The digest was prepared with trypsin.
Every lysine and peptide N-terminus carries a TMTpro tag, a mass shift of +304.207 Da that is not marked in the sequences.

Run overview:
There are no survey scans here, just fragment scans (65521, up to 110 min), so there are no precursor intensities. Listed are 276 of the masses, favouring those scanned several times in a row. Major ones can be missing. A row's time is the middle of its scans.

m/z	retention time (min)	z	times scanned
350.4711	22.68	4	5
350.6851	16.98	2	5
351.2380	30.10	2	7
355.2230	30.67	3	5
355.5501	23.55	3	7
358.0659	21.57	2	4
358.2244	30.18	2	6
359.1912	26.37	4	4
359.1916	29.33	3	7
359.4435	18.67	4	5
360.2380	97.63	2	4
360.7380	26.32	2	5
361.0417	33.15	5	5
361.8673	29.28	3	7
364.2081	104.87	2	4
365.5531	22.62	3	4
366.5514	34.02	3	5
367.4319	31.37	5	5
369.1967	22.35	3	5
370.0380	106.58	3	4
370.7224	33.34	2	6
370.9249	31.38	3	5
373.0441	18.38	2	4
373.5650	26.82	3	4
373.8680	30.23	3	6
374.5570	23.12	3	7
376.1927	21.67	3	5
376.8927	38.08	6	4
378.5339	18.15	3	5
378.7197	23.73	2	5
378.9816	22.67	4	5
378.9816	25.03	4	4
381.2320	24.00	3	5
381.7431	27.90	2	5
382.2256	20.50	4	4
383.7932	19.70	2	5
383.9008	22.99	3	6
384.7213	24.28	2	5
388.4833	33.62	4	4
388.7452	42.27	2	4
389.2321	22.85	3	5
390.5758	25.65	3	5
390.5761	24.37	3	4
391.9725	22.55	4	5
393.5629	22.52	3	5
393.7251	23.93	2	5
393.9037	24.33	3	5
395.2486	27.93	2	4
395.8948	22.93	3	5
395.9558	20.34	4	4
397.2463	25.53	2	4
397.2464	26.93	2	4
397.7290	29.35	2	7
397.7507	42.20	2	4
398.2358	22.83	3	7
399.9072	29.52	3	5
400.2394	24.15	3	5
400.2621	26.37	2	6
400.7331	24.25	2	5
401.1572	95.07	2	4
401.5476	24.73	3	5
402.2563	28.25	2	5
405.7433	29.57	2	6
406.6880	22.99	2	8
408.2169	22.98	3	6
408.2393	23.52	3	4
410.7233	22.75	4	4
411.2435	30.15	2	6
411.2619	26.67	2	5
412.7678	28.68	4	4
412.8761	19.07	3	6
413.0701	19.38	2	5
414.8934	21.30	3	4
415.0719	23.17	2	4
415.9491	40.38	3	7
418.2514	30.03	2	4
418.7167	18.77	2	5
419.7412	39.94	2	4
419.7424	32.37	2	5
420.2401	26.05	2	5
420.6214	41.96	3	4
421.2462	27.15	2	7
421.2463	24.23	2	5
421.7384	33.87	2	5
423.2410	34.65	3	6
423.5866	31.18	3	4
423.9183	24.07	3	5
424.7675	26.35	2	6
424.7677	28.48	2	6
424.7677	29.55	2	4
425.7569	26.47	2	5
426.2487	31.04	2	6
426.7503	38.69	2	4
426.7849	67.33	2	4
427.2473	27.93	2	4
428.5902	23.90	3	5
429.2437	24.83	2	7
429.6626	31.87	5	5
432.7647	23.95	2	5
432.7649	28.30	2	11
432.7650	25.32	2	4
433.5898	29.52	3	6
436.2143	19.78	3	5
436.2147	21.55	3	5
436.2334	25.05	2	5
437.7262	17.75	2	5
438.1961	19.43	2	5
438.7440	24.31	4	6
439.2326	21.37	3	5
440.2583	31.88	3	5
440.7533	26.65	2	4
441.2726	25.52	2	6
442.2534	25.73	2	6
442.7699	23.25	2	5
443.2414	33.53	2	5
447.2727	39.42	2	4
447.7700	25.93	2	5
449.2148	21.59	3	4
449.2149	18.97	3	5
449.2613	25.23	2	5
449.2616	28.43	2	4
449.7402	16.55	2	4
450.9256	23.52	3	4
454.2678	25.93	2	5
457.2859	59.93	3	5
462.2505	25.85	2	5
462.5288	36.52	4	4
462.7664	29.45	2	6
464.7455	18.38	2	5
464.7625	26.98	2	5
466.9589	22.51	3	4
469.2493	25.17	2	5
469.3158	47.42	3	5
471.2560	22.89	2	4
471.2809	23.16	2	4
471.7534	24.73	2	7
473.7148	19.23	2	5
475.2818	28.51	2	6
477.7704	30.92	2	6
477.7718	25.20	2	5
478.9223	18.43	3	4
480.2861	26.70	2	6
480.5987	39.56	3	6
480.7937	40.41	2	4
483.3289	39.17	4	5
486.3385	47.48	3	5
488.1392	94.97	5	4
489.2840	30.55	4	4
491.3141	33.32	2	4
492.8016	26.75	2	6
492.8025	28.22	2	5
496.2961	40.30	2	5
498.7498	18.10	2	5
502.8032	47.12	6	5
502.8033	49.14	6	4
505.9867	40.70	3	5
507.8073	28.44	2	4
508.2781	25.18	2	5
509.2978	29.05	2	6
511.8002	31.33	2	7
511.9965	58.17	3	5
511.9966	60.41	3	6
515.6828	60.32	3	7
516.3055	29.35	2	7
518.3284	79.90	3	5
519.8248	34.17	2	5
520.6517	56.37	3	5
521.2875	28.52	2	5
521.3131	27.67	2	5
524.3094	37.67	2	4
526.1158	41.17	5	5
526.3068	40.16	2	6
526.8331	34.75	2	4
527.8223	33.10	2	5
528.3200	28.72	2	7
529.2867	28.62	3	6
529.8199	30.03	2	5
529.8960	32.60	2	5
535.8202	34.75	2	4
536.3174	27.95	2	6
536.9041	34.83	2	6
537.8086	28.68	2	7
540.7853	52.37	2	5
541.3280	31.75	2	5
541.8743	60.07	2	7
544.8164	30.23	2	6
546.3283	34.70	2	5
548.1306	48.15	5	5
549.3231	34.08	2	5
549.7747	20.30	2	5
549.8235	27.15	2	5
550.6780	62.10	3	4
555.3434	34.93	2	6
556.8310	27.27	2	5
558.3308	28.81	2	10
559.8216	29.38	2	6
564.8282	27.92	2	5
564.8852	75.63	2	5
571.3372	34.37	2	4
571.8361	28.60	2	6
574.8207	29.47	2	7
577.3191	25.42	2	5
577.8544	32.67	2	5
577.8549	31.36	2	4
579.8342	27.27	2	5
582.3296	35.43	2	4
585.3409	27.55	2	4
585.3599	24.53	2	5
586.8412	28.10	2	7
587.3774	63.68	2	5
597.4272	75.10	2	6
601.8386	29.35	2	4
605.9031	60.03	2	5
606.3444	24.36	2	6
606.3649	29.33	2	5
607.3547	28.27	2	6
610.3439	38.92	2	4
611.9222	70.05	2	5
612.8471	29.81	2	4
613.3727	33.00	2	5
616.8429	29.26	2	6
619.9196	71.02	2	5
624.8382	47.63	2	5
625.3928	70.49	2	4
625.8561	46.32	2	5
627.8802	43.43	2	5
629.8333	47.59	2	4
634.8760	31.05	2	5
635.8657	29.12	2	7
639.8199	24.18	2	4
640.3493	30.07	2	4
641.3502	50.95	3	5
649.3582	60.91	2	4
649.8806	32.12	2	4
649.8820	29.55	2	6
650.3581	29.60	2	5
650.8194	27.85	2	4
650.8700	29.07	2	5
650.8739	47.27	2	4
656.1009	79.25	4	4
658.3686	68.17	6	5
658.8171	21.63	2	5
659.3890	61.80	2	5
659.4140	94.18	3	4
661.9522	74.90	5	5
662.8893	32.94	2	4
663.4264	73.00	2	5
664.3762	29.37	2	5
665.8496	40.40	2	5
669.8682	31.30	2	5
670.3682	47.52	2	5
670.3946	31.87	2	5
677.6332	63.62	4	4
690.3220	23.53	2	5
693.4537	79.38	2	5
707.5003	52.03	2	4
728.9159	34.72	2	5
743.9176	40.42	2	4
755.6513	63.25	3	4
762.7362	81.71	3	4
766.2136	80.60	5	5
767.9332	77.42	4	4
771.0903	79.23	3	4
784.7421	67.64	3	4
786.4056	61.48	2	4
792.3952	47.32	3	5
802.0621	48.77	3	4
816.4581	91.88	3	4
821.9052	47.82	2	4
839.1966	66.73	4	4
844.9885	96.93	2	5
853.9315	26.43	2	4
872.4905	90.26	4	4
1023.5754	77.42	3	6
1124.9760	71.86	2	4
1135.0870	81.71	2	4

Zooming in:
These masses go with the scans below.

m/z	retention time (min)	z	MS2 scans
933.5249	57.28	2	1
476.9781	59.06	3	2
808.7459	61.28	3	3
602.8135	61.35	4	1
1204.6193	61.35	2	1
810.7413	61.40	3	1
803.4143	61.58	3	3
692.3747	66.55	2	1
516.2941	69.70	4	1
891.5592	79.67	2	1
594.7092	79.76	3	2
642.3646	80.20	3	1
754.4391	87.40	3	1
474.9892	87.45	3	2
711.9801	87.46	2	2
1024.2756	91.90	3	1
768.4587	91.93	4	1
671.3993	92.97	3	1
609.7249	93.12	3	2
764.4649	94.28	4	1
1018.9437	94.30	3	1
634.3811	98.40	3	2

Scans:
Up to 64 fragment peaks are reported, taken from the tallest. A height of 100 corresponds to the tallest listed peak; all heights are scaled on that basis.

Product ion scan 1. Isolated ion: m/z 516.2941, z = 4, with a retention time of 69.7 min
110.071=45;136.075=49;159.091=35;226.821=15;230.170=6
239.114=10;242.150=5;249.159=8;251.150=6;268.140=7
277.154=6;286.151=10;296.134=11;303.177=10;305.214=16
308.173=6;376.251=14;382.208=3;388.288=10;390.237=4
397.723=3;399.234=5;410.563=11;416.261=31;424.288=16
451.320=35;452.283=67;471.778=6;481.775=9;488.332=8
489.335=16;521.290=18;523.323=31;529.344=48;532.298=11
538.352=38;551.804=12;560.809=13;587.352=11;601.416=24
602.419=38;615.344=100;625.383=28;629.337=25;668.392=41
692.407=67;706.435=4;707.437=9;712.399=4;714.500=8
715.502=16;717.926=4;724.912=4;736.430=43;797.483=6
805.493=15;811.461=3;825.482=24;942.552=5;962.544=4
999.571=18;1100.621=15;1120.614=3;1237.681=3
Best match: FYPLHTGHIYLIQR
Reliability: near certain
Assignments: H immonium at 110.071 | Y immonium at 136.075 | int HT at 239.114 | int IQ at 242.150 | int IY-CO at 249.159 | int LH at 251.150 | int IY at 277.154 | y2-NH3 at 286.151 | int HTG at 296.134 | y2 at 303.177 | cleaved tag at 305.214 | int GHI at 308.173 | int IYL at 390.237 | y3-NH3 at 399.234 | y3 at 416.261 | a1 at 424.288 | b1 at 452.283 | y7²⁺ at 471.778 | b5²⁺ at 481.775 | y4 at 529.344 | b6²⁺ at 532.298 | b7-H2O²⁺ at 551.804 | b7²⁺ at 560.809 | a2 at 587.352 | b2 at 615.344 | b8²⁺ at 629.337 | y5 at 692.407 | b3 at 712.399 | a4 at 797.483 | y6 at 805.493 | b4 at 825.482 | y7 at 942.552 | b5 at 962.544 | y8 at 999.571 | y9 at 1100.621 | b7 at 1120.614 | y10 at 1237.681

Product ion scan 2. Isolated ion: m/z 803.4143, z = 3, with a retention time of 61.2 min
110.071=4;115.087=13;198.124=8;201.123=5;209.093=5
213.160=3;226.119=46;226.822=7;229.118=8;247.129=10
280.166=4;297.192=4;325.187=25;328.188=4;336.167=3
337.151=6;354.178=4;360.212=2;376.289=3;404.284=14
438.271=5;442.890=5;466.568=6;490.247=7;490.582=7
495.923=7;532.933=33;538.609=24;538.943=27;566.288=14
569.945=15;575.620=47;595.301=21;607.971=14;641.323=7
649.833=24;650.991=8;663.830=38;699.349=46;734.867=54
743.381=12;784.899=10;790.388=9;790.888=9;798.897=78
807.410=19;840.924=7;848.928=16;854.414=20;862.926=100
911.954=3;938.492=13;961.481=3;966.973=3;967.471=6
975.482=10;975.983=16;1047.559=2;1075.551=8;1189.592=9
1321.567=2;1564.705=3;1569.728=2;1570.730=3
Best match: VYAGNEHNHAAQQPQVLDI
Reliability: near certain
Assignments: H immonium at 110.071 | int QP-CO at 198.124 | int VL at 213.160 | int QP at 226.119 | y2-H2O at 229.118 | y2 at 247.129 | int PQV at 325.187 | int VLD at 328.188 | int QQP at 354.178 | y3 at 360.212 | a1 at 376.289 | b1 at 404.284 | int PQVL at 438.271 | b8²⁺ at 595.301 | b9²⁺ at 663.830 | b10²⁺ at 699.349 | b11²⁺ at 734.867 | b12-NH3²⁺ at 790.388 | b12-NH3²⁺+i at 790.888 | b12²⁺ at 798.897 | b13-NH3²⁺ at 854.414 | b13²⁺ at 862.926 | b6 at 938.492 | b15-NH3²⁺ at 966.973 | b15-NH3²⁺+i at 967.471 | b15²⁺ at 975.482 | b15²⁺+i at 975.983 | a7 at 1047.559 | b7 at 1075.551 | b8 at 1189.592

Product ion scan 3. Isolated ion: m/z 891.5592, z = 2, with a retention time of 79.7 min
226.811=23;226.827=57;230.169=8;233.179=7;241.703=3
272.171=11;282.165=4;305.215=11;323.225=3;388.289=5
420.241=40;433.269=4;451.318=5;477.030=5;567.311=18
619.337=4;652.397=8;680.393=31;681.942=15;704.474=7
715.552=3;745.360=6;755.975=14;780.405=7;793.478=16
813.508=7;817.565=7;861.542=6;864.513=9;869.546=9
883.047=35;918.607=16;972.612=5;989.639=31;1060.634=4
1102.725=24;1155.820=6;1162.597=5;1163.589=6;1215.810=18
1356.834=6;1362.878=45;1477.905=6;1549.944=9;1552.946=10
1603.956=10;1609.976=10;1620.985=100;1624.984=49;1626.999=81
Best match: DFLIATLKPR
Reliability: near certain
Assignments: y2 at 272.171 | cleaved tag at 305.215 | b1 at 420.241 | b2 at 567.311 | a3 at 652.397 | b3 at 680.393 | y9²⁺ at 681.942 | y3 at 704.474 | b8²⁺ at 755.975 | b4 at 793.478 | y4 at 817.565 | b5 at 864.513 | p-NH3²⁺ at 883.047 | y5 at 918.607 | y6-NH3 at 972.612 | y6 at 989.639 | b7-H2O at 1060.634 | y7 at 1102.725 | y8 at 1215.810 | y9 at 1362.878

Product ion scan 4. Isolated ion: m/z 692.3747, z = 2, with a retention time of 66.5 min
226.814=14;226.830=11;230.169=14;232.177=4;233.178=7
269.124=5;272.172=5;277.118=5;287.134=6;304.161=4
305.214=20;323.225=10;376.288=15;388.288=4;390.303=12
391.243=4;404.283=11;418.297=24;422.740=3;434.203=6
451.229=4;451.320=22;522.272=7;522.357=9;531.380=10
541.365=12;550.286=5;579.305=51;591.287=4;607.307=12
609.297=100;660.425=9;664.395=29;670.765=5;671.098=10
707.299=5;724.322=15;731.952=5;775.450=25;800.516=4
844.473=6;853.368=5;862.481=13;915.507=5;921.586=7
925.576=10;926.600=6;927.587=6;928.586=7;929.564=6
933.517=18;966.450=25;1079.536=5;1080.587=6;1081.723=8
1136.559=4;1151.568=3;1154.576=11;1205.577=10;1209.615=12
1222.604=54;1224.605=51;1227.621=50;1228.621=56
Best match: ILEDSAFER
Reliability: near certain
Assignments: y2-NH3 at 287.134 | y2 at 304.161 | cleaved tag at 305.214 | a1 at 390.303 | b1 at 418.297 | y3-NH3 at 434.203 | y3 at 451.229 | b2 at 531.380 | y5-H2O at 591.287 | y5 at 609.297 | b3 at 660.425 | y6-NH3 at 707.299 | y6 at 724.322 | b4 at 775.450 | b5-H2O at 844.473 | y7 at 853.368 | b5 at 862.481 | b6-H2O at 915.507 | b6 at 933.517 | y8 at 966.450 | b7 at 1080.587

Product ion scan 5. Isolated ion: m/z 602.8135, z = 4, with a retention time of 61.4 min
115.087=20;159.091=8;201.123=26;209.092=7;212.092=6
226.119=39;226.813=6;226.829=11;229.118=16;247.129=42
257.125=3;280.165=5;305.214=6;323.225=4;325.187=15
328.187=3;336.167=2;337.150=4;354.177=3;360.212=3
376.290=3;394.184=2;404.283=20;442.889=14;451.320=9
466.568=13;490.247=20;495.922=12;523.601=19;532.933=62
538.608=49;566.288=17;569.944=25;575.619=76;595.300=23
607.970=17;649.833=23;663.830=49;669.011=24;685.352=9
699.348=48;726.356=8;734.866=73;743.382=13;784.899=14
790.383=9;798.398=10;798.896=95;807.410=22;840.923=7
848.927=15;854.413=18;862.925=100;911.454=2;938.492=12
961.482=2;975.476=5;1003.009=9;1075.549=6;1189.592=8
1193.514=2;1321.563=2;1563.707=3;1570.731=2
The same neutral mass as scan 2, in a different charge state and at about the same time. Recurring here: scan 2's b9²⁺, b10²⁺, b11²⁺, b12²⁺, b13²⁺, b15²⁺, y2 and y3.
Best match: VYAGNEHNHAAQQPQVLDI
Reliability: near certain
Assignments: int QP at 226.119 | y2-H2O at 229.118 | y2 at 247.129 | int QQ at 257.125 | cleaved tag at 305.214 | int PQV at 325.187 | int VLD at 328.187 | int QQP at 354.177 | y3 at 360.212 | a1 at 376.290 | int NHAA at 394.184 | b1 at 404.283 | b9³⁺ at 442.889 | b10³⁺ at 466.568 | b11³⁺ at 490.247 | b12³⁺ at 532.933 | b13³⁺ at 575.619 | b8²⁺ at 595.300 | b14³⁺ at 607.970 | b9²⁺ at 663.830 | b10²⁺ at 699.348 | b11-NH3²⁺ at 726.356 | b11²⁺ at 734.866 | b12-NH3²⁺ at 790.383 | b12²⁺ at 798.896 | b13-NH3²⁺ at 854.413 | b13²⁺ at 862.925 | b14²⁺ at 911.454 | b6 at 938.492 | b15²⁺ at 975.476 | b7 at 1075.549 | b8 at 1189.592

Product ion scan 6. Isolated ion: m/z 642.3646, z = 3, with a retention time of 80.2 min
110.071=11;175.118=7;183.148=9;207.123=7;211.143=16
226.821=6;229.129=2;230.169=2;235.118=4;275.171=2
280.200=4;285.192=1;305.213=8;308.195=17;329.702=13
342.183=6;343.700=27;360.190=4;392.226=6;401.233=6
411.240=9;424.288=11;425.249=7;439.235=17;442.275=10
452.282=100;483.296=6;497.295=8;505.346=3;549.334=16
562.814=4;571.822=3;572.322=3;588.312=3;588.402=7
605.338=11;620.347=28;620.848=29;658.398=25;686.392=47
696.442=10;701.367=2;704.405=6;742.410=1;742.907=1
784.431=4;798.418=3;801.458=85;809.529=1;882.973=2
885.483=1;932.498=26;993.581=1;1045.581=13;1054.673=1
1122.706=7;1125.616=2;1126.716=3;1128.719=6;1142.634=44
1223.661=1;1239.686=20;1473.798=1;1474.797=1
Best match: FPHPPLMPVYPVAR
Reliability: near certain
Assignments: H immonium at 110.071 | y1 at 175.118 | int PL-CO at 183.148 | int PH-CO at 207.123 | int PL at 211.143 | y2-NH3 at 229.129 | int PH at 235.118 | cleaved tag at 305.213 | int PPL at 308.195 | int PLM at 342.183 | b3²⁺ at 343.700 | int PVY at 360.190 | b4²⁺ at 392.226 | y7²⁺ at 401.233 | a1 at 424.288 | y4-NH3 at 425.249 | int PPLM at 439.235 | y4 at 442.275 | b1 at 452.282 | b6²⁺ at 497.295 | b2 at 549.334 | b7²⁺ at 562.814 | y10²⁺ at 571.822 | y10²⁺+i at 572.322 | y5-NH3 at 588.312 | y5 at 605.338 | y11²⁺ at 620.347 | y11²⁺+i at 620.848 | a3 at 658.398 | b3 at 686.392 | int PLMPVY at 701.367 | y6 at 704.405 | b10²⁺ at 742.410 | b10²⁺+i at 742.907 | y7-NH3 at 784.431 | y7 at 801.458 | y8 at 932.498 | b6 at 993.581 | y9 at 1045.581 | y10-NH3 at 1125.616 | y10 at 1142.634 | y11 at 1239.686 | y13 at 1473.798 | y13+i at 1474.797

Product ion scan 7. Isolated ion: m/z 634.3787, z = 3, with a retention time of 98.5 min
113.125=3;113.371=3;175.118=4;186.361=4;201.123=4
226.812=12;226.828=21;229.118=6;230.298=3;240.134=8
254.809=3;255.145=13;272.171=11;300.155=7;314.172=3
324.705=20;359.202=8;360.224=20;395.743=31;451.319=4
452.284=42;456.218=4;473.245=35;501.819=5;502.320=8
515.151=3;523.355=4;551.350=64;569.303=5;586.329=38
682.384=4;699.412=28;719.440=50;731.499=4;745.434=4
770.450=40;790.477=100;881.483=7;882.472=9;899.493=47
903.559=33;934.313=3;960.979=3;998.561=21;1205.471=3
Best match: FVPAALVEAILNSPR
Reliability: near certain
Assignments: y1 at 175.118 | int VE-CO at 201.123 | int VE at 229.118 | int PAA at 240.134 | y2-NH3 at 255.145 | y2 at 272.171 | int VEA at 300.155 | int EAI at 314.172 | y3 at 359.202 | b1 at 452.284 | y4-NH3 at 456.218 | y4 at 473.245 | a2 at 523.355 | b2 at 551.350 | y5-NH3 at 569.303 | y5 at 586.329 | y6-NH3 at 682.384 | y6 at 699.412 | b4 at 719.440 | y7 at 770.450 | b5 at 790.477 | y8-H2O at 881.483 | y8-NH3 at 882.472 | y8 at 899.493 | b6 at 903.559 | y9 at 998.561

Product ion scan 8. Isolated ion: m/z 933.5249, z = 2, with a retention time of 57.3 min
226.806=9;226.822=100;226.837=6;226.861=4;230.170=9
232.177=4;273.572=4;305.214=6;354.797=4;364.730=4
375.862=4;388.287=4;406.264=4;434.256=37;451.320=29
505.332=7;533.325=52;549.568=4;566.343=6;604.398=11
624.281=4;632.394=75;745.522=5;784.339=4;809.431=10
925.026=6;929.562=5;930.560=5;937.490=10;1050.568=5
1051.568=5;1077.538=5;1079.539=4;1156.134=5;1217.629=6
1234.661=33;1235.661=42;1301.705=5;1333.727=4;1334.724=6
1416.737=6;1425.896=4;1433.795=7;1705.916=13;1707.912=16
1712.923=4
Best match: EVVPSIQNEDK
Reliability: near certain
Assignments: cleaved tag at 305.214 | a1 at 406.264 | b1 at 434.256 | y1 at 451.320 | a2 at 505.332 | b2 at 533.325 | y2 at 566.343 | a3 at 604.398 | b3 at 632.394 | y4 at 809.431 | b6 at 929.562 | b6+i at 930.560 | y5 at 937.490 | y6 at 1050.568 | y6+i at 1051.568 | y8-NH3 at 1217.629 | y8 at 1234.661 | y8+i at 1235.661 | y9 at 1333.727 | y9+i at 1334.724

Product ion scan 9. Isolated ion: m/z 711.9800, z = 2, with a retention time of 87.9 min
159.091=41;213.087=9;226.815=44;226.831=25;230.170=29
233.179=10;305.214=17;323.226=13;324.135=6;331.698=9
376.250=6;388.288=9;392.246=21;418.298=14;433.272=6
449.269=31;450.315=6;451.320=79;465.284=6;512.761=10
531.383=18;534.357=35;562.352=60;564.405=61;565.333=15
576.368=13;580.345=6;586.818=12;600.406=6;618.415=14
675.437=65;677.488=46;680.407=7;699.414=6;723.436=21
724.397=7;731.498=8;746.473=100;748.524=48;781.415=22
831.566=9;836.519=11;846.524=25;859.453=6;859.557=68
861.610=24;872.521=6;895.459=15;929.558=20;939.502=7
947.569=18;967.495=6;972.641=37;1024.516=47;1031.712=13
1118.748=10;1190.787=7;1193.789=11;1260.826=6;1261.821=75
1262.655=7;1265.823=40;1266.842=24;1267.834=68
Best match: SGILALLK
Reliability: near certain
Assignments: cleaved tag at 305.214 | b1 at 392.246 | b2 at 449.269 | y1 at 451.320 | a3 at 534.357 | b3 at 562.352 | y2 at 564.405 | b4 at 675.437 | y3 at 677.488 | y4-NH3 at 731.498 | b5 at 746.473 | y4 at 748.524 | a6 at 831.566 | b6 at 859.557 | y5 at 861.610 | b7 at 972.641 | y7 at 1031.712

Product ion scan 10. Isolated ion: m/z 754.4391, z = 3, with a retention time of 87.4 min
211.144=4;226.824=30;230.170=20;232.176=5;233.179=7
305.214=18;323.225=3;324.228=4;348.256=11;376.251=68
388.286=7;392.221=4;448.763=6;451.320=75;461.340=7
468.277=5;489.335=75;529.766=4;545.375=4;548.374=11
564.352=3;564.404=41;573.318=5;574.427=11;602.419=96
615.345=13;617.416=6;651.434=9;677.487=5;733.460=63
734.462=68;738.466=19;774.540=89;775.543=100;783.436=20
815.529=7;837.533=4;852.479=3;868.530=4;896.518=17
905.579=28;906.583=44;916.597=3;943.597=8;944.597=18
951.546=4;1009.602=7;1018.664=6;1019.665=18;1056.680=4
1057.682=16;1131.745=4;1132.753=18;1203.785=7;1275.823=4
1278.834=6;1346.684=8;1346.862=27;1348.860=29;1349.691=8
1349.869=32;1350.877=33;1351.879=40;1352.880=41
Best match: YFPALLTGEQVSSLK
Reliability: near certain
Assignments: cleaved tag at 305.214 | y1 at 451.320 | b1 at 468.277 | y2 at 564.404 | b2 at 615.345 | y3 at 651.434 | y4 at 738.466 | b4 at 783.436 | y5 at 837.533 | b5 at 896.518 | b6 at 1009.602
Probable co-eluting peptide: ALIMPILK/2 at m/z 754.00, with b2 at 489.335 | b3 at 602.419 | y3 at 677.487 | b4 at 733.460 | y4 at 774.540 | y5 at 905.579 | b6 at 943.597 | y6 at 1018.664 | b7 at 1056.680 | y7 at 1131.745

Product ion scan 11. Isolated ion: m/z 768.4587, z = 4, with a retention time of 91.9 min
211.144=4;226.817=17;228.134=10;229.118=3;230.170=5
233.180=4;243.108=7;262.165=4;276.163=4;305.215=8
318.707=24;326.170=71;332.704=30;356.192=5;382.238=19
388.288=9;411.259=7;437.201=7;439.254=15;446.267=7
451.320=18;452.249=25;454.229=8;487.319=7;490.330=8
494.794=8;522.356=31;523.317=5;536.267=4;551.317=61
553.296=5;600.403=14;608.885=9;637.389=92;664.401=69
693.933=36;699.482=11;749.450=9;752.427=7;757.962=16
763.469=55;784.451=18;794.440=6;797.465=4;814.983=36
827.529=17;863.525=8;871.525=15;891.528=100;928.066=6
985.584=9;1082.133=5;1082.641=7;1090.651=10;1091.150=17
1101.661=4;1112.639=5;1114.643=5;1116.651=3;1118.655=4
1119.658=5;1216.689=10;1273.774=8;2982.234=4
Best match: M[Oxidation]VIVQPLDLLNQIGKFDAK
Reliability: near certain
Assignments: int PL at 211.144 | int VQ at 228.134 | int LD at 229.118 | int NQ at 243.108 | cleaved tag at 305.215 | int PLD at 326.170 | int LNQ at 356.192 | int PLDL at 439.254 | y1 at 451.320 | b1 at 452.249 | int QPLD at 454.229 | b2-CH4SO at 487.319 | int GK at 490.330 | y2 at 522.356 | a2 at 523.317 | b2 at 551.317 | b3-CH4SO at 600.403 | y5²⁺ at 608.885 | y3 at 637.389 | b3 at 664.401 | y7²⁺ at 693.933 | y8-NH3²⁺ at 749.450 | int GKFD at 752.427 | y8²⁺ at 757.962 | b4 at 763.469 | y4 at 784.451 | y9²⁺ at 814.983 | b5-CH4SO at 827.529 | y10²⁺ at 871.525 | b5 at 891.528 | y11²⁺ at 928.066 | y12²⁺ at 985.584 | y14-NH3²⁺ at 1082.133 | y14-NH3²⁺+i at 1082.641 | y14²⁺ at 1090.651 | y14²⁺+i at 1091.150 | b7 at 1101.661 | b8 at 1216.689 | y6 at 1273.774

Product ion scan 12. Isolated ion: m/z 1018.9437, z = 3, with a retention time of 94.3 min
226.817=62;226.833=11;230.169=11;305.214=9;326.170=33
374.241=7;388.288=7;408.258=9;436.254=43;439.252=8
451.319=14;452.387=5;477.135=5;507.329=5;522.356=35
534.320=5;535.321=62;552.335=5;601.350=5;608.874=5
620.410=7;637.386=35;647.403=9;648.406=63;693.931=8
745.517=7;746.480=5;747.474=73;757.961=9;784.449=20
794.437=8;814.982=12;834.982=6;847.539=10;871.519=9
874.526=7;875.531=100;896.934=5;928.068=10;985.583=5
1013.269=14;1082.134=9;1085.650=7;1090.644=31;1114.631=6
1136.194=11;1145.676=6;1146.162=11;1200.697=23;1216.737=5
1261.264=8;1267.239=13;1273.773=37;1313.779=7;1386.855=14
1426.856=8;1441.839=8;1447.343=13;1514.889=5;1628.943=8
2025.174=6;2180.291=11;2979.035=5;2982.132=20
Relative to scan 11, the neutral mass is about 16.00 Da lighter. The peaks in common include that scan's y6, y7²⁺, y8²⁺, y9²⁺, y10²⁺, y11²⁺, y12²⁺ and y14²⁺. Moved by the same mass: scan 11's b1 to 436.254, b2 to 535.321, b3 to 648.406, b4 to 747.474, b5 to 875.531.
Best match: MVIVQPLDLLNQIGKFDAK
Reliability: near certain
Assignments: cleaved tag at 305.214 | int PLD at 326.170 | a1 at 408.258 | b1 at 436.254 | int PLDL at 439.252 | y1 at 451.319 | a2 at 507.329 | y2 at 522.356 | b2 at 535.321 | int PLDLL at 552.335 | y5²⁺ at 608.874 | a3 at 620.410 | y3 at 637.386 | b3 at 648.406 | y7²⁺ at 693.931 | b4 at 747.474 | y8²⁺ at 757.961 | y4 at 784.449 | y9²⁺ at 814.982 | a5 at 847.539 | y10²⁺ at 871.519 | b5 at 875.531 | y11²⁺ at 928.068 | y12²⁺ at 985.583 | p-NH3³⁺ at 1013.269 | y14-NH3²⁺ at 1082.134 | y14²⁺ at 1090.644 | b15²⁺ at 1136.194 | y15-H2O²⁺ at 1145.676 | y15-NH3²⁺ at 1146.162 | b8 at 1200.697 | y5 at 1216.737 | b17²⁺ at 1267.239 | y6 at 1273.773 | b9 at 1313.779 | y7 at 1386.855 | b10 at 1426.856 | y9 at 1628.943 | y14 at 2180.291

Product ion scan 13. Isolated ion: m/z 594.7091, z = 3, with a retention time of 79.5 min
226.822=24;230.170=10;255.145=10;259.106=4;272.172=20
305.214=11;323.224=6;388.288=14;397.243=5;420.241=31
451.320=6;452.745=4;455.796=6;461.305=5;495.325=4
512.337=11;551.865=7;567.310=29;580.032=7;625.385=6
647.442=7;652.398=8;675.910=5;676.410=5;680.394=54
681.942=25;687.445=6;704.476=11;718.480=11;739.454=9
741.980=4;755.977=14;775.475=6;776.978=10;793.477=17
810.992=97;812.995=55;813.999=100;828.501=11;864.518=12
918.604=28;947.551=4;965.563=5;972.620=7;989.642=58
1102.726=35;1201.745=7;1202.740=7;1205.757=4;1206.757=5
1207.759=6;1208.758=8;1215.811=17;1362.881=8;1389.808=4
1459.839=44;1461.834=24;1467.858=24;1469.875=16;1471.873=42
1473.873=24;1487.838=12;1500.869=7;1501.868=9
The same neutral mass as scan 3, in a different charge state and at about the same time. Recurring here: scan 3's y2, y3, y5, y6, y7, y8, y9 and y9²⁺.
Best match: DFLIATLKPR
Reliability: near certain
Assignments: y2-NH3 at 255.145 | y2 at 272.172 | cleaved tag at 305.214 | b1 at 420.241 | y6²⁺ at 495.325 | y7²⁺ at 551.865 | b2 at 567.310 | int TLK at 647.442 | a3 at 652.398 | b3 at 680.394 | y9²⁺ at 681.942 | y3-NH3 at 687.445 | y3 at 704.476 | int ATLK at 718.480 | b8²⁺ at 755.977 | b4-H2O at 775.475 | b4 at 793.477 | b5 at 864.518 | y5 at 918.604 | b6-H2O at 947.551 | b6 at 965.563 | y6-NH3 at 972.620 | y6 at 989.642 | y7 at 1102.726 | y8 at 1215.811 | y9 at 1362.881

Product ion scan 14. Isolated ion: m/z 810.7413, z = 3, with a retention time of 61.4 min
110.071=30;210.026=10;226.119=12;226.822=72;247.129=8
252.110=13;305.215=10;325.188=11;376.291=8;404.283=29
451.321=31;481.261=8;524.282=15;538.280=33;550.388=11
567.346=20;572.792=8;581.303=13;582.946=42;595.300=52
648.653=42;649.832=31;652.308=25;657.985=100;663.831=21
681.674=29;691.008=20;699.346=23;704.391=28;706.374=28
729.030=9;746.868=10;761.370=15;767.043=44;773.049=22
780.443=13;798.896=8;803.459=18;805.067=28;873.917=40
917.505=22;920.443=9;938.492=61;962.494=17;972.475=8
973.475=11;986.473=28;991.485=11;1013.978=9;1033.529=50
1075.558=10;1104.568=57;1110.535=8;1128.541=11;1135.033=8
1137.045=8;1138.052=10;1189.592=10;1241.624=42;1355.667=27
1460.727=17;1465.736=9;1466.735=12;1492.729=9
Against scan 5, the neutral mass is about 21.98 Da heavier. The peaks in common include that scan's b1, b6, b7, b8, b8²⁺, b9²⁺, b10²⁺ and b12²⁺.
Best match: VYAGNEHNHAAQQPQVLDI with a sodium ion in place of a proton (+21.982 Da); the site is not settled
Reliability: very likely
Assignments: H immonium at 110.071 | int QP at 226.119 | int HN at 252.110 | cleaved tag at 305.215 | int PQV at 325.188 | a1 at 376.291 | b1 at 404.283 | y4 at 481.261 | b7²⁺ at 538.280 | b2 at 567.346 | b8²⁺ at 595.300 | b9²⁺ at 663.831 | b10²⁺ at 699.346 | y6 at 706.374 | y13²⁺ at 746.868 | b12²⁺ at 798.896 | p-NH3³⁺ at 805.067 | b6 at 938.492 | y8 at 962.494 | y18²⁺ at 1013.978 | y9 at 1033.529 | b7 at 1075.558 | y10 at 1104.568 | b8 at 1189.592 | y11 at 1241.624 | y12 at 1355.667 | y13 at 1492.729

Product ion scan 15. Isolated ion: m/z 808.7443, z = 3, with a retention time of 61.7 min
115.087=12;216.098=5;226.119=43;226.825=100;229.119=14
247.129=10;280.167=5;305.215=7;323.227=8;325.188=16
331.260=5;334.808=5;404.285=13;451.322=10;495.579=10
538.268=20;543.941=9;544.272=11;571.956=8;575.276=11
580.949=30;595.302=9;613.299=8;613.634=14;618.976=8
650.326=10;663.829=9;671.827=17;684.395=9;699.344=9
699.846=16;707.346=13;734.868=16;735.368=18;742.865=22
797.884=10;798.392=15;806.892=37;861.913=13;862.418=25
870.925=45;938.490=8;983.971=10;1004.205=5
Relative to scan 5, the neutral mass is about 15.99 Da heavier. Recurring here: that scan's b1, b6, b8²⁺ and y2. Shifted by that mass, divided by the ion's charge: scan 5's b9²⁺ to 671.827, b10²⁺ to 707.346, b11²⁺ to 742.865, b12²⁺ to 806.892, b13²⁺ to 870.925.
Best match: VYAGNEHNH[Oxidation]AAQQPQVLDI
Reliability: toss-up
Could also be: VYAGNEH[Oxidation]NHAAQQPQVLDI (long shot)
The peaks do not settle the modification site.
Assignments (top candidate): int QP at 226.119 | y2-H2O at 229.119 | y2 at 247.129 | cleaved tag at 305.215 | int PQV at 325.188 | b1 at 404.285 | b8²⁺ at 595.302 | b9²⁺ at 671.827 | y6 at 684.395 | b10²⁺ at 707.346 | y13-H2O²⁺ at 734.868 | y13-NH3²⁺ at 735.368 | b11²⁺ at 742.865 | b12-H2O²⁺ at 797.884 | b12-NH3²⁺ at 798.392 | b12²⁺ at 806.892 | b13-H2O²⁺ at 861.913 | b13-NH3²⁺ at 862.418 | b13²⁺ at 870.925 | b6 at 938.490

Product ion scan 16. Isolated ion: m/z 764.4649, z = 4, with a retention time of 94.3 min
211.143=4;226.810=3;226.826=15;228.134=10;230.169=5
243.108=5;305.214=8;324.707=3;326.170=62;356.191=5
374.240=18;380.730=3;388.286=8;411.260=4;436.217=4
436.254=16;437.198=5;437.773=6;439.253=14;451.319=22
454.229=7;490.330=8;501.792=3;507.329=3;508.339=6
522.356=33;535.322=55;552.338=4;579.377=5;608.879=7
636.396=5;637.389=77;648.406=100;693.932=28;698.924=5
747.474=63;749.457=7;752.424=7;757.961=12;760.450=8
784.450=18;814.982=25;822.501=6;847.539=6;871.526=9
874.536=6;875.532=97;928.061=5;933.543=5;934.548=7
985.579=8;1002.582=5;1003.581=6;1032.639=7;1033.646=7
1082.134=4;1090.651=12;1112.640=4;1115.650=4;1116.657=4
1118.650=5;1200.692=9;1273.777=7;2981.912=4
Same neutral mass as scan 12, at another charge and at about the same time. Shared peaks include that scan's y6, y7²⁺, y8²⁺, y9²⁺, y10²⁺, y11²⁺, y12²⁺ and y14²⁺.
Best match: MVIVQPLDLLNQIGKFDAK
Reliability: very likely
Assignments: int PL at 211.143 | int VQ at 228.134 | int NQ at 243.108 | cleaved tag at 305.214 | int PLD at 326.170 | int LNQ at 356.191 | b1 at 436.254 | int PLDL at 439.253 | y1 at 451.319 | int QPLD at 454.229 | int GK at 490.330 | a2 at 507.329 | y2 at 522.356 | b2 at 535.322 | int PLDLL at 552.338 | y5²⁺ at 608.879 | y3 at 637.389 | b3 at 648.406 | y7²⁺ at 693.932 | b4 at 747.474 | int GKFD at 752.424 | y8²⁺ at 757.961 | y4 at 784.450 | y9²⁺ at 814.982 | a5 at 847.539 | y10²⁺ at 871.526 | b5 at 875.532 | y11²⁺ at 928.061 | y12²⁺ at 985.579 | y14-NH3²⁺ at 1082.134 | y14²⁺ at 1090.651 | b8 at 1200.692 | y6 at 1273.777

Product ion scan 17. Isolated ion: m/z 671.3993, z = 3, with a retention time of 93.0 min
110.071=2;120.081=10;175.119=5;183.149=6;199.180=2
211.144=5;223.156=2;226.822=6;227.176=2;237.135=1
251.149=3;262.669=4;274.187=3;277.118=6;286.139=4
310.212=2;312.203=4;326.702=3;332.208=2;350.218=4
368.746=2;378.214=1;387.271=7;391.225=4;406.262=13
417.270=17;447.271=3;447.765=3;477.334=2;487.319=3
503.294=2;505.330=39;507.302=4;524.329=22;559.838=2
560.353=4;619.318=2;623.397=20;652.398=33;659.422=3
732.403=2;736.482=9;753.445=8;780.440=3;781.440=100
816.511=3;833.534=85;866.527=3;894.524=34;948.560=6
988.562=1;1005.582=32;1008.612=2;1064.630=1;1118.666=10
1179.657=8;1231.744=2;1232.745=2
Best match: TVFELLGDPLVHLVR
Reliability: near certain
Assignments: H immonium at 110.071 | F immonium at 120.081 | y1 at 175.119 | int PL-CO at 183.149 | int LL-CO at 199.180 | int PL at 211.144 | int HL-CO at 223.156 | int LL at 227.176 | int VH at 237.135 | int HL at 251.149 | y4²⁺ at 262.669 | y2 at 274.187 | int FE at 277.118 | int LGD at 286.139 | int PLV at 310.212 | y5²⁺ at 312.203 | int LVH at 350.218 | y6²⁺ at 368.746 | y3 at 387.271 | b1 at 406.262 | y7²⁺ at 417.270 | int PLVH at 447.271 | a2 at 477.334 | b2-H2O at 487.319 | y9²⁺ at 503.294 | b2 at 505.330 | y4-NH3 at 507.302 | y4 at 524.329 | y10²⁺ at 559.838 | int PLVHL at 560.353 | y5 at 623.397 | b3 at 652.398 | int PLVHLV at 659.422 | y6 at 736.482 | a4 at 753.445 | b4 at 781.440 | y7-NH3 at 816.511 | y7 at 833.534 | a5 at 866.527 | b5 at 894.524 | y8 at 948.560 | y9-NH3 at 988.562 | y9 at 1005.582 | b7 at 1064.630 | y10 at 1118.666 | b8 at 1179.657 | y11 at 1231.744 | y11+i at 1232.745

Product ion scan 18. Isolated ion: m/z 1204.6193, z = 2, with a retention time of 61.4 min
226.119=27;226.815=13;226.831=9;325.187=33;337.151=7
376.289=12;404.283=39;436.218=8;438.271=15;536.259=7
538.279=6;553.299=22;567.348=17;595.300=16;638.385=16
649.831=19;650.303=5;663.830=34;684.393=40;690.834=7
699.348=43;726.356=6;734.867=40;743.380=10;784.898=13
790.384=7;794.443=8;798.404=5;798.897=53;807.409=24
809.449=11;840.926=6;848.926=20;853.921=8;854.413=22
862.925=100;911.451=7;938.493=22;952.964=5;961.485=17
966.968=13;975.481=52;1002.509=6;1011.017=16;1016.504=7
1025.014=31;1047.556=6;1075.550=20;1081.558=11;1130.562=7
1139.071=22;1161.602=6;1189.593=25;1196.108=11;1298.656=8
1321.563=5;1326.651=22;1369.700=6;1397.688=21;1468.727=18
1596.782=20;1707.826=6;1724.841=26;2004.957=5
The same neutral mass as scan 5, at another charge and at about the same time. Recurring here: scan 5's b8, b9²⁺, b10²⁺, b11²⁺, b12²⁺, b13²⁺, b14²⁺ and b15²⁺.
Best match: VYAGNEHNHAAQQPQVLDI
Reliability: near certain
Assignments: int QP at 226.119 | int PQV at 325.187 | a1 at 376.289 | b1 at 404.283 | int PQVL at 438.271 | int PQVLD at 553.299 | b2 at 567.348 | b3 at 638.385 | b9²⁺ at 663.830 | y6 at 684.393 | b10-NH3²⁺ at 690.834 | b10²⁺ at 699.348 | b11-NH3²⁺ at 726.356 | b11²⁺ at 734.867 | b12-NH3²⁺ at 790.384 | y7-H2O at 794.443 | b12²⁺ at 798.897 | b5 at 809.449 | b13-H2O²⁺ at 853.921 | b13-NH3²⁺ at 854.413 | b13²⁺ at 862.925 | b14²⁺ at 911.451 | b6 at 938.493 | b15-NH3²⁺ at 966.968 | b15²⁺ at 975.481 | b16-NH3²⁺ at 1016.504 | b16²⁺ at 1025.014 | a7 at 1047.556 | b7 at 1075.550 | b17²⁺ at 1081.558 | b18-NH3²⁺ at 1130.562 | b18²⁺ at 1139.071 | a8 at 1161.602 | b8 at 1189.593 | p-NH3²⁺ at 1196.108 | a9 at 1298.656 | b9 at 1326.651 | a10 at 1369.700 | b10 at 1397.688 | b11 at 1468.727 | b12 at 1596.782 | b13-NH3 at 1707.826 | b13 at 1724.841 | y18 at 2004.957

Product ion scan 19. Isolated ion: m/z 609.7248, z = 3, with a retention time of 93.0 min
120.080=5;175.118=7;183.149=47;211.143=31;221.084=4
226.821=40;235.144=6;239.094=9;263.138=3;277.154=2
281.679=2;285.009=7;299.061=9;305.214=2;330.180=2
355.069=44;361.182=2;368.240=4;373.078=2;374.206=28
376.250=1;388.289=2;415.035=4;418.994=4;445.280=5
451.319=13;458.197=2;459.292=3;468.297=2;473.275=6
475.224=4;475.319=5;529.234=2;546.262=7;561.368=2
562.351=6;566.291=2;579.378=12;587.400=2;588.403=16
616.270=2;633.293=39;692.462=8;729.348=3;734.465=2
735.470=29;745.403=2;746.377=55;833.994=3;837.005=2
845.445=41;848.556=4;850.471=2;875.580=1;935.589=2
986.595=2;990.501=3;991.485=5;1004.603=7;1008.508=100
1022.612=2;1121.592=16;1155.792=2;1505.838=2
Best match: GILFISSLIQK
Reliability: near certain
Assignments: F immonium at 120.080 | y2-NH3²⁺ at 281.679 | cleaved tag at 305.214 | y1 at 451.319 | b2 at 475.319 | y2-H2O at 561.368 | y2-NH3 at 562.351 | y2 at 579.378 | b3 at 588.403 | y3 at 692.462 | b4 at 735.470 | b5 at 848.556 | b6 at 935.589 | b7-H2O at 1004.603 | b7 at 1022.612

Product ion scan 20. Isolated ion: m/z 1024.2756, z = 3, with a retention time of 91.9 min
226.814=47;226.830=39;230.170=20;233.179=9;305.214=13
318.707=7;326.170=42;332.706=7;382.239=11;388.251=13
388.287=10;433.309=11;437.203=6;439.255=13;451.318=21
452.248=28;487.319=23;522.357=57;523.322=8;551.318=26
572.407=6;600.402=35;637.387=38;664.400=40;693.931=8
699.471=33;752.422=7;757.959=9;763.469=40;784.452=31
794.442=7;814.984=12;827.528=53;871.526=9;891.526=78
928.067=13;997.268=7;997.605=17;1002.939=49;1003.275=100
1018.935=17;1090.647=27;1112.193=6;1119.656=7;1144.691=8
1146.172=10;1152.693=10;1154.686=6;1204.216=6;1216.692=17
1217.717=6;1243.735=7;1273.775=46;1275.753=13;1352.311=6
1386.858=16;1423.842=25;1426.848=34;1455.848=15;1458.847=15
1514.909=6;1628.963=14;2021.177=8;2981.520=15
The same neutral mass as scan 11, at another charge and at about the same time. The peaks in common include that scan's y4, y6, y7²⁺, y8²⁺, y9²⁺, y10²⁺, y11²⁺ and y14²⁺.
Best match: M[Oxidation]VIVQPLDLLNQIGKFDAK
Reliability: near certain
Assignments: cleaved tag at 305.214 | int PLD at 326.170 | y1-H2O at 433.309 | int PLDL at 439.255 | y1 at 451.318 | b1 at 452.248 | b2-CH4SO at 487.319 | y2 at 522.357 | a2 at 523.322 | b2 at 551.318 | b3-CH4SO at 600.402 | y3 at 637.387 | b3 at 664.400 | y7²⁺ at 693.931 | b4-CH4SO at 699.471 | int GKFD at 752.422 | y8²⁺ at 757.959 | b4 at 763.469 | y4 at 784.452 | y9²⁺ at 814.984 | b5-CH4SO at 827.528 | y10²⁺ at 871.526 | b5 at 891.526 | y11²⁺ at 928.067 | p-CH4SO³⁺ at 1002.939 | p-CH4SO³⁺+i at 1003.275 | y14²⁺ at 1090.647 | y15-NH3²⁺ at 1146.172 | b8-CH4SO at 1152.693 | y15²⁺ at 1154.686 | y16²⁺ at 1204.216 | b8 at 1216.692 | b16²⁺ at 1217.717 | y6 at 1273.775 | y7 at 1386.858 | y8 at 1514.909 | y9 at 1628.963

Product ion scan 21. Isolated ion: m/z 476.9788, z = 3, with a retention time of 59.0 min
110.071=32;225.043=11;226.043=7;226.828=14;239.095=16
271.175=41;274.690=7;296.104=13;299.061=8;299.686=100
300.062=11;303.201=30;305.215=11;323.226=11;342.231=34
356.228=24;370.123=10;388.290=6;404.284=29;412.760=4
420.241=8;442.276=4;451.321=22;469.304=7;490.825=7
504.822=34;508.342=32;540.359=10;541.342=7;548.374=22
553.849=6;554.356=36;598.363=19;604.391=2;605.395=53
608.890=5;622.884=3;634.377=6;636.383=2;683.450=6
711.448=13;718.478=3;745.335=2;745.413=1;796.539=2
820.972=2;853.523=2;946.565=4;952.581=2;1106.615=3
Best match: VHGLLPGK
Reliability: near certain
Assignments: H immonium at 110.071 | b2²⁺ at 271.175 | b3²⁺ at 299.686 | y3²⁺ at 303.201 | cleaved tag at 305.215 | b4²⁺ at 356.228 | b1 at 404.284 | y1 at 451.321 | y2 at 508.342 | b2 at 541.342 | b3 at 598.363 | y3 at 605.395 | a4 at 683.450 | b4 at 711.448 | y4 at 718.478

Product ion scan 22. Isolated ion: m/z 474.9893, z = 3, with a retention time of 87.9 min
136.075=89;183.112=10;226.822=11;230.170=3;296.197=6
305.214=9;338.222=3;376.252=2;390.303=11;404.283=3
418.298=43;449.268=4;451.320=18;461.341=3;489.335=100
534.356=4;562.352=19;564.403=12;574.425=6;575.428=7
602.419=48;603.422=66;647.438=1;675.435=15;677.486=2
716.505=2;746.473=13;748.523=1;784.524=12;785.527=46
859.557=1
Same neutral mass as scan 9, at another charge and at about the same time. The peaks in common include that scan's b3, b4, b5, b6, y1, y2, y3 and y4.
Best match: SGILALLK
Reliability: near certain
Assignments: cleaved tag at 305.214 | b2 at 449.268 | y1 at 451.320 | a3 at 534.356 | b3 at 562.352 | y2 at 564.403 | a4 at 647.438 | b4 at 675.435 | y3 at 677.486 | b5 at 746.473 | y4 at 748.523 | b6 at 859.557

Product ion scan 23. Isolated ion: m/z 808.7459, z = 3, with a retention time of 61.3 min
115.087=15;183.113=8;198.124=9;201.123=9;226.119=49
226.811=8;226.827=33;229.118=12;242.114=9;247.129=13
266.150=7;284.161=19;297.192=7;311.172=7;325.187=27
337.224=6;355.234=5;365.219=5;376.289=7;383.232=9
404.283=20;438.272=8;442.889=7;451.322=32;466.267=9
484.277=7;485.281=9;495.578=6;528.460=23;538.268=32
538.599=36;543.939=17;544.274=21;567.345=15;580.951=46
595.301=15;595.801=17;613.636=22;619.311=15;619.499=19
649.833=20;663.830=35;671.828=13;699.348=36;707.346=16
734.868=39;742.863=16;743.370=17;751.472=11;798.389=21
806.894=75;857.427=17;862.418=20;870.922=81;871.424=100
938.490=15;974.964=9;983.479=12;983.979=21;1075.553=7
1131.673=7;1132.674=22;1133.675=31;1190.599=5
Against scan 5, the neutral mass is about 15.99 Da heavier. Recurring here: that scan's b1, b6, b7, b8²⁺ and y2. Shifted by that mass, divided by the ion's charge: that scan's b9²⁺ to 671.828, b10²⁺ to 707.346, b11²⁺ to 742.863, b12²⁺ to 806.894, b13²⁺ to 870.922.
Best match: VYAGNEHNH[Oxidation]AAQQPQVLDI
Reliability: likely
Assignments: y2-H2O at 229.118 | y2 at 247.129 | int PQV at 325.187 | a1 at 376.289 | b1 at 404.283 | int PQVL at 438.272 | b2 at 567.345 | b8²⁺ at 595.301 | b8²⁺+i at 595.801 | b9²⁺ at 671.828 | b10²⁺ at 707.346 | y13-H2O²⁺ at 734.868 | b11²⁺ at 742.863 | b11²⁺+i at 743.370 | b12²⁺ at 806.894 | b13²⁺ at 870.922 | b13²⁺+i at 871.424 | b6 at 938.490 | b15-NH3²⁺ at 974.964 | b15²⁺ at 983.479 | b15²⁺+i at 983.979 | b7 at 1075.553

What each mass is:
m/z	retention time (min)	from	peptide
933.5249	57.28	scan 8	EVVPSIQNEDK
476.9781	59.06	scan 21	VHGLLPGK
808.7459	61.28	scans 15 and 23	VYAGNEHNH[Oxidation]AAQQPQVLDI (uncertain)
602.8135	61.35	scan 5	VYAGNEHNHAAQQPQVLDI
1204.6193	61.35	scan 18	VYAGNEHNHAAQQPQVLDI
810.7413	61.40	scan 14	VYAGNEHNHAAQQPQVLDI with a sodium ion in place of a proton (+21.982 Da); the site is not settled
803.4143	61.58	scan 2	VYAGNEHNHAAQQPQVLDI
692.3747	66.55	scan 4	ILEDSAFER
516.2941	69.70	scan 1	FYPLHTGHIYLIQR
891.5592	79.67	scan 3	DFLIATLKPR
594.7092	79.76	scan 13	DFLIATLKPR
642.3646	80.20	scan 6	FPHPPLMPVYPVAR
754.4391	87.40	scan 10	YFPALLTGEQVSSLK
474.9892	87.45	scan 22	SGILALLK
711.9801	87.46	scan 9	SGILALLK
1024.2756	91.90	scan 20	M[Oxidation]VIVQPLDLLNQIGKFDAK
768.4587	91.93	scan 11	M[Oxidation]VIVQPLDLLNQIGKFDAK
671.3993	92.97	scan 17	TVFELLGDPLVHLVR
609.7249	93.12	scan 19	GILFISSLIQK
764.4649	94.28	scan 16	MVIVQPLDLLNQIGKFDAK
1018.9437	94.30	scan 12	MVIVQPLDLLNQIGKFDAK
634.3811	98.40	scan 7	FVPAALVEAILNSPR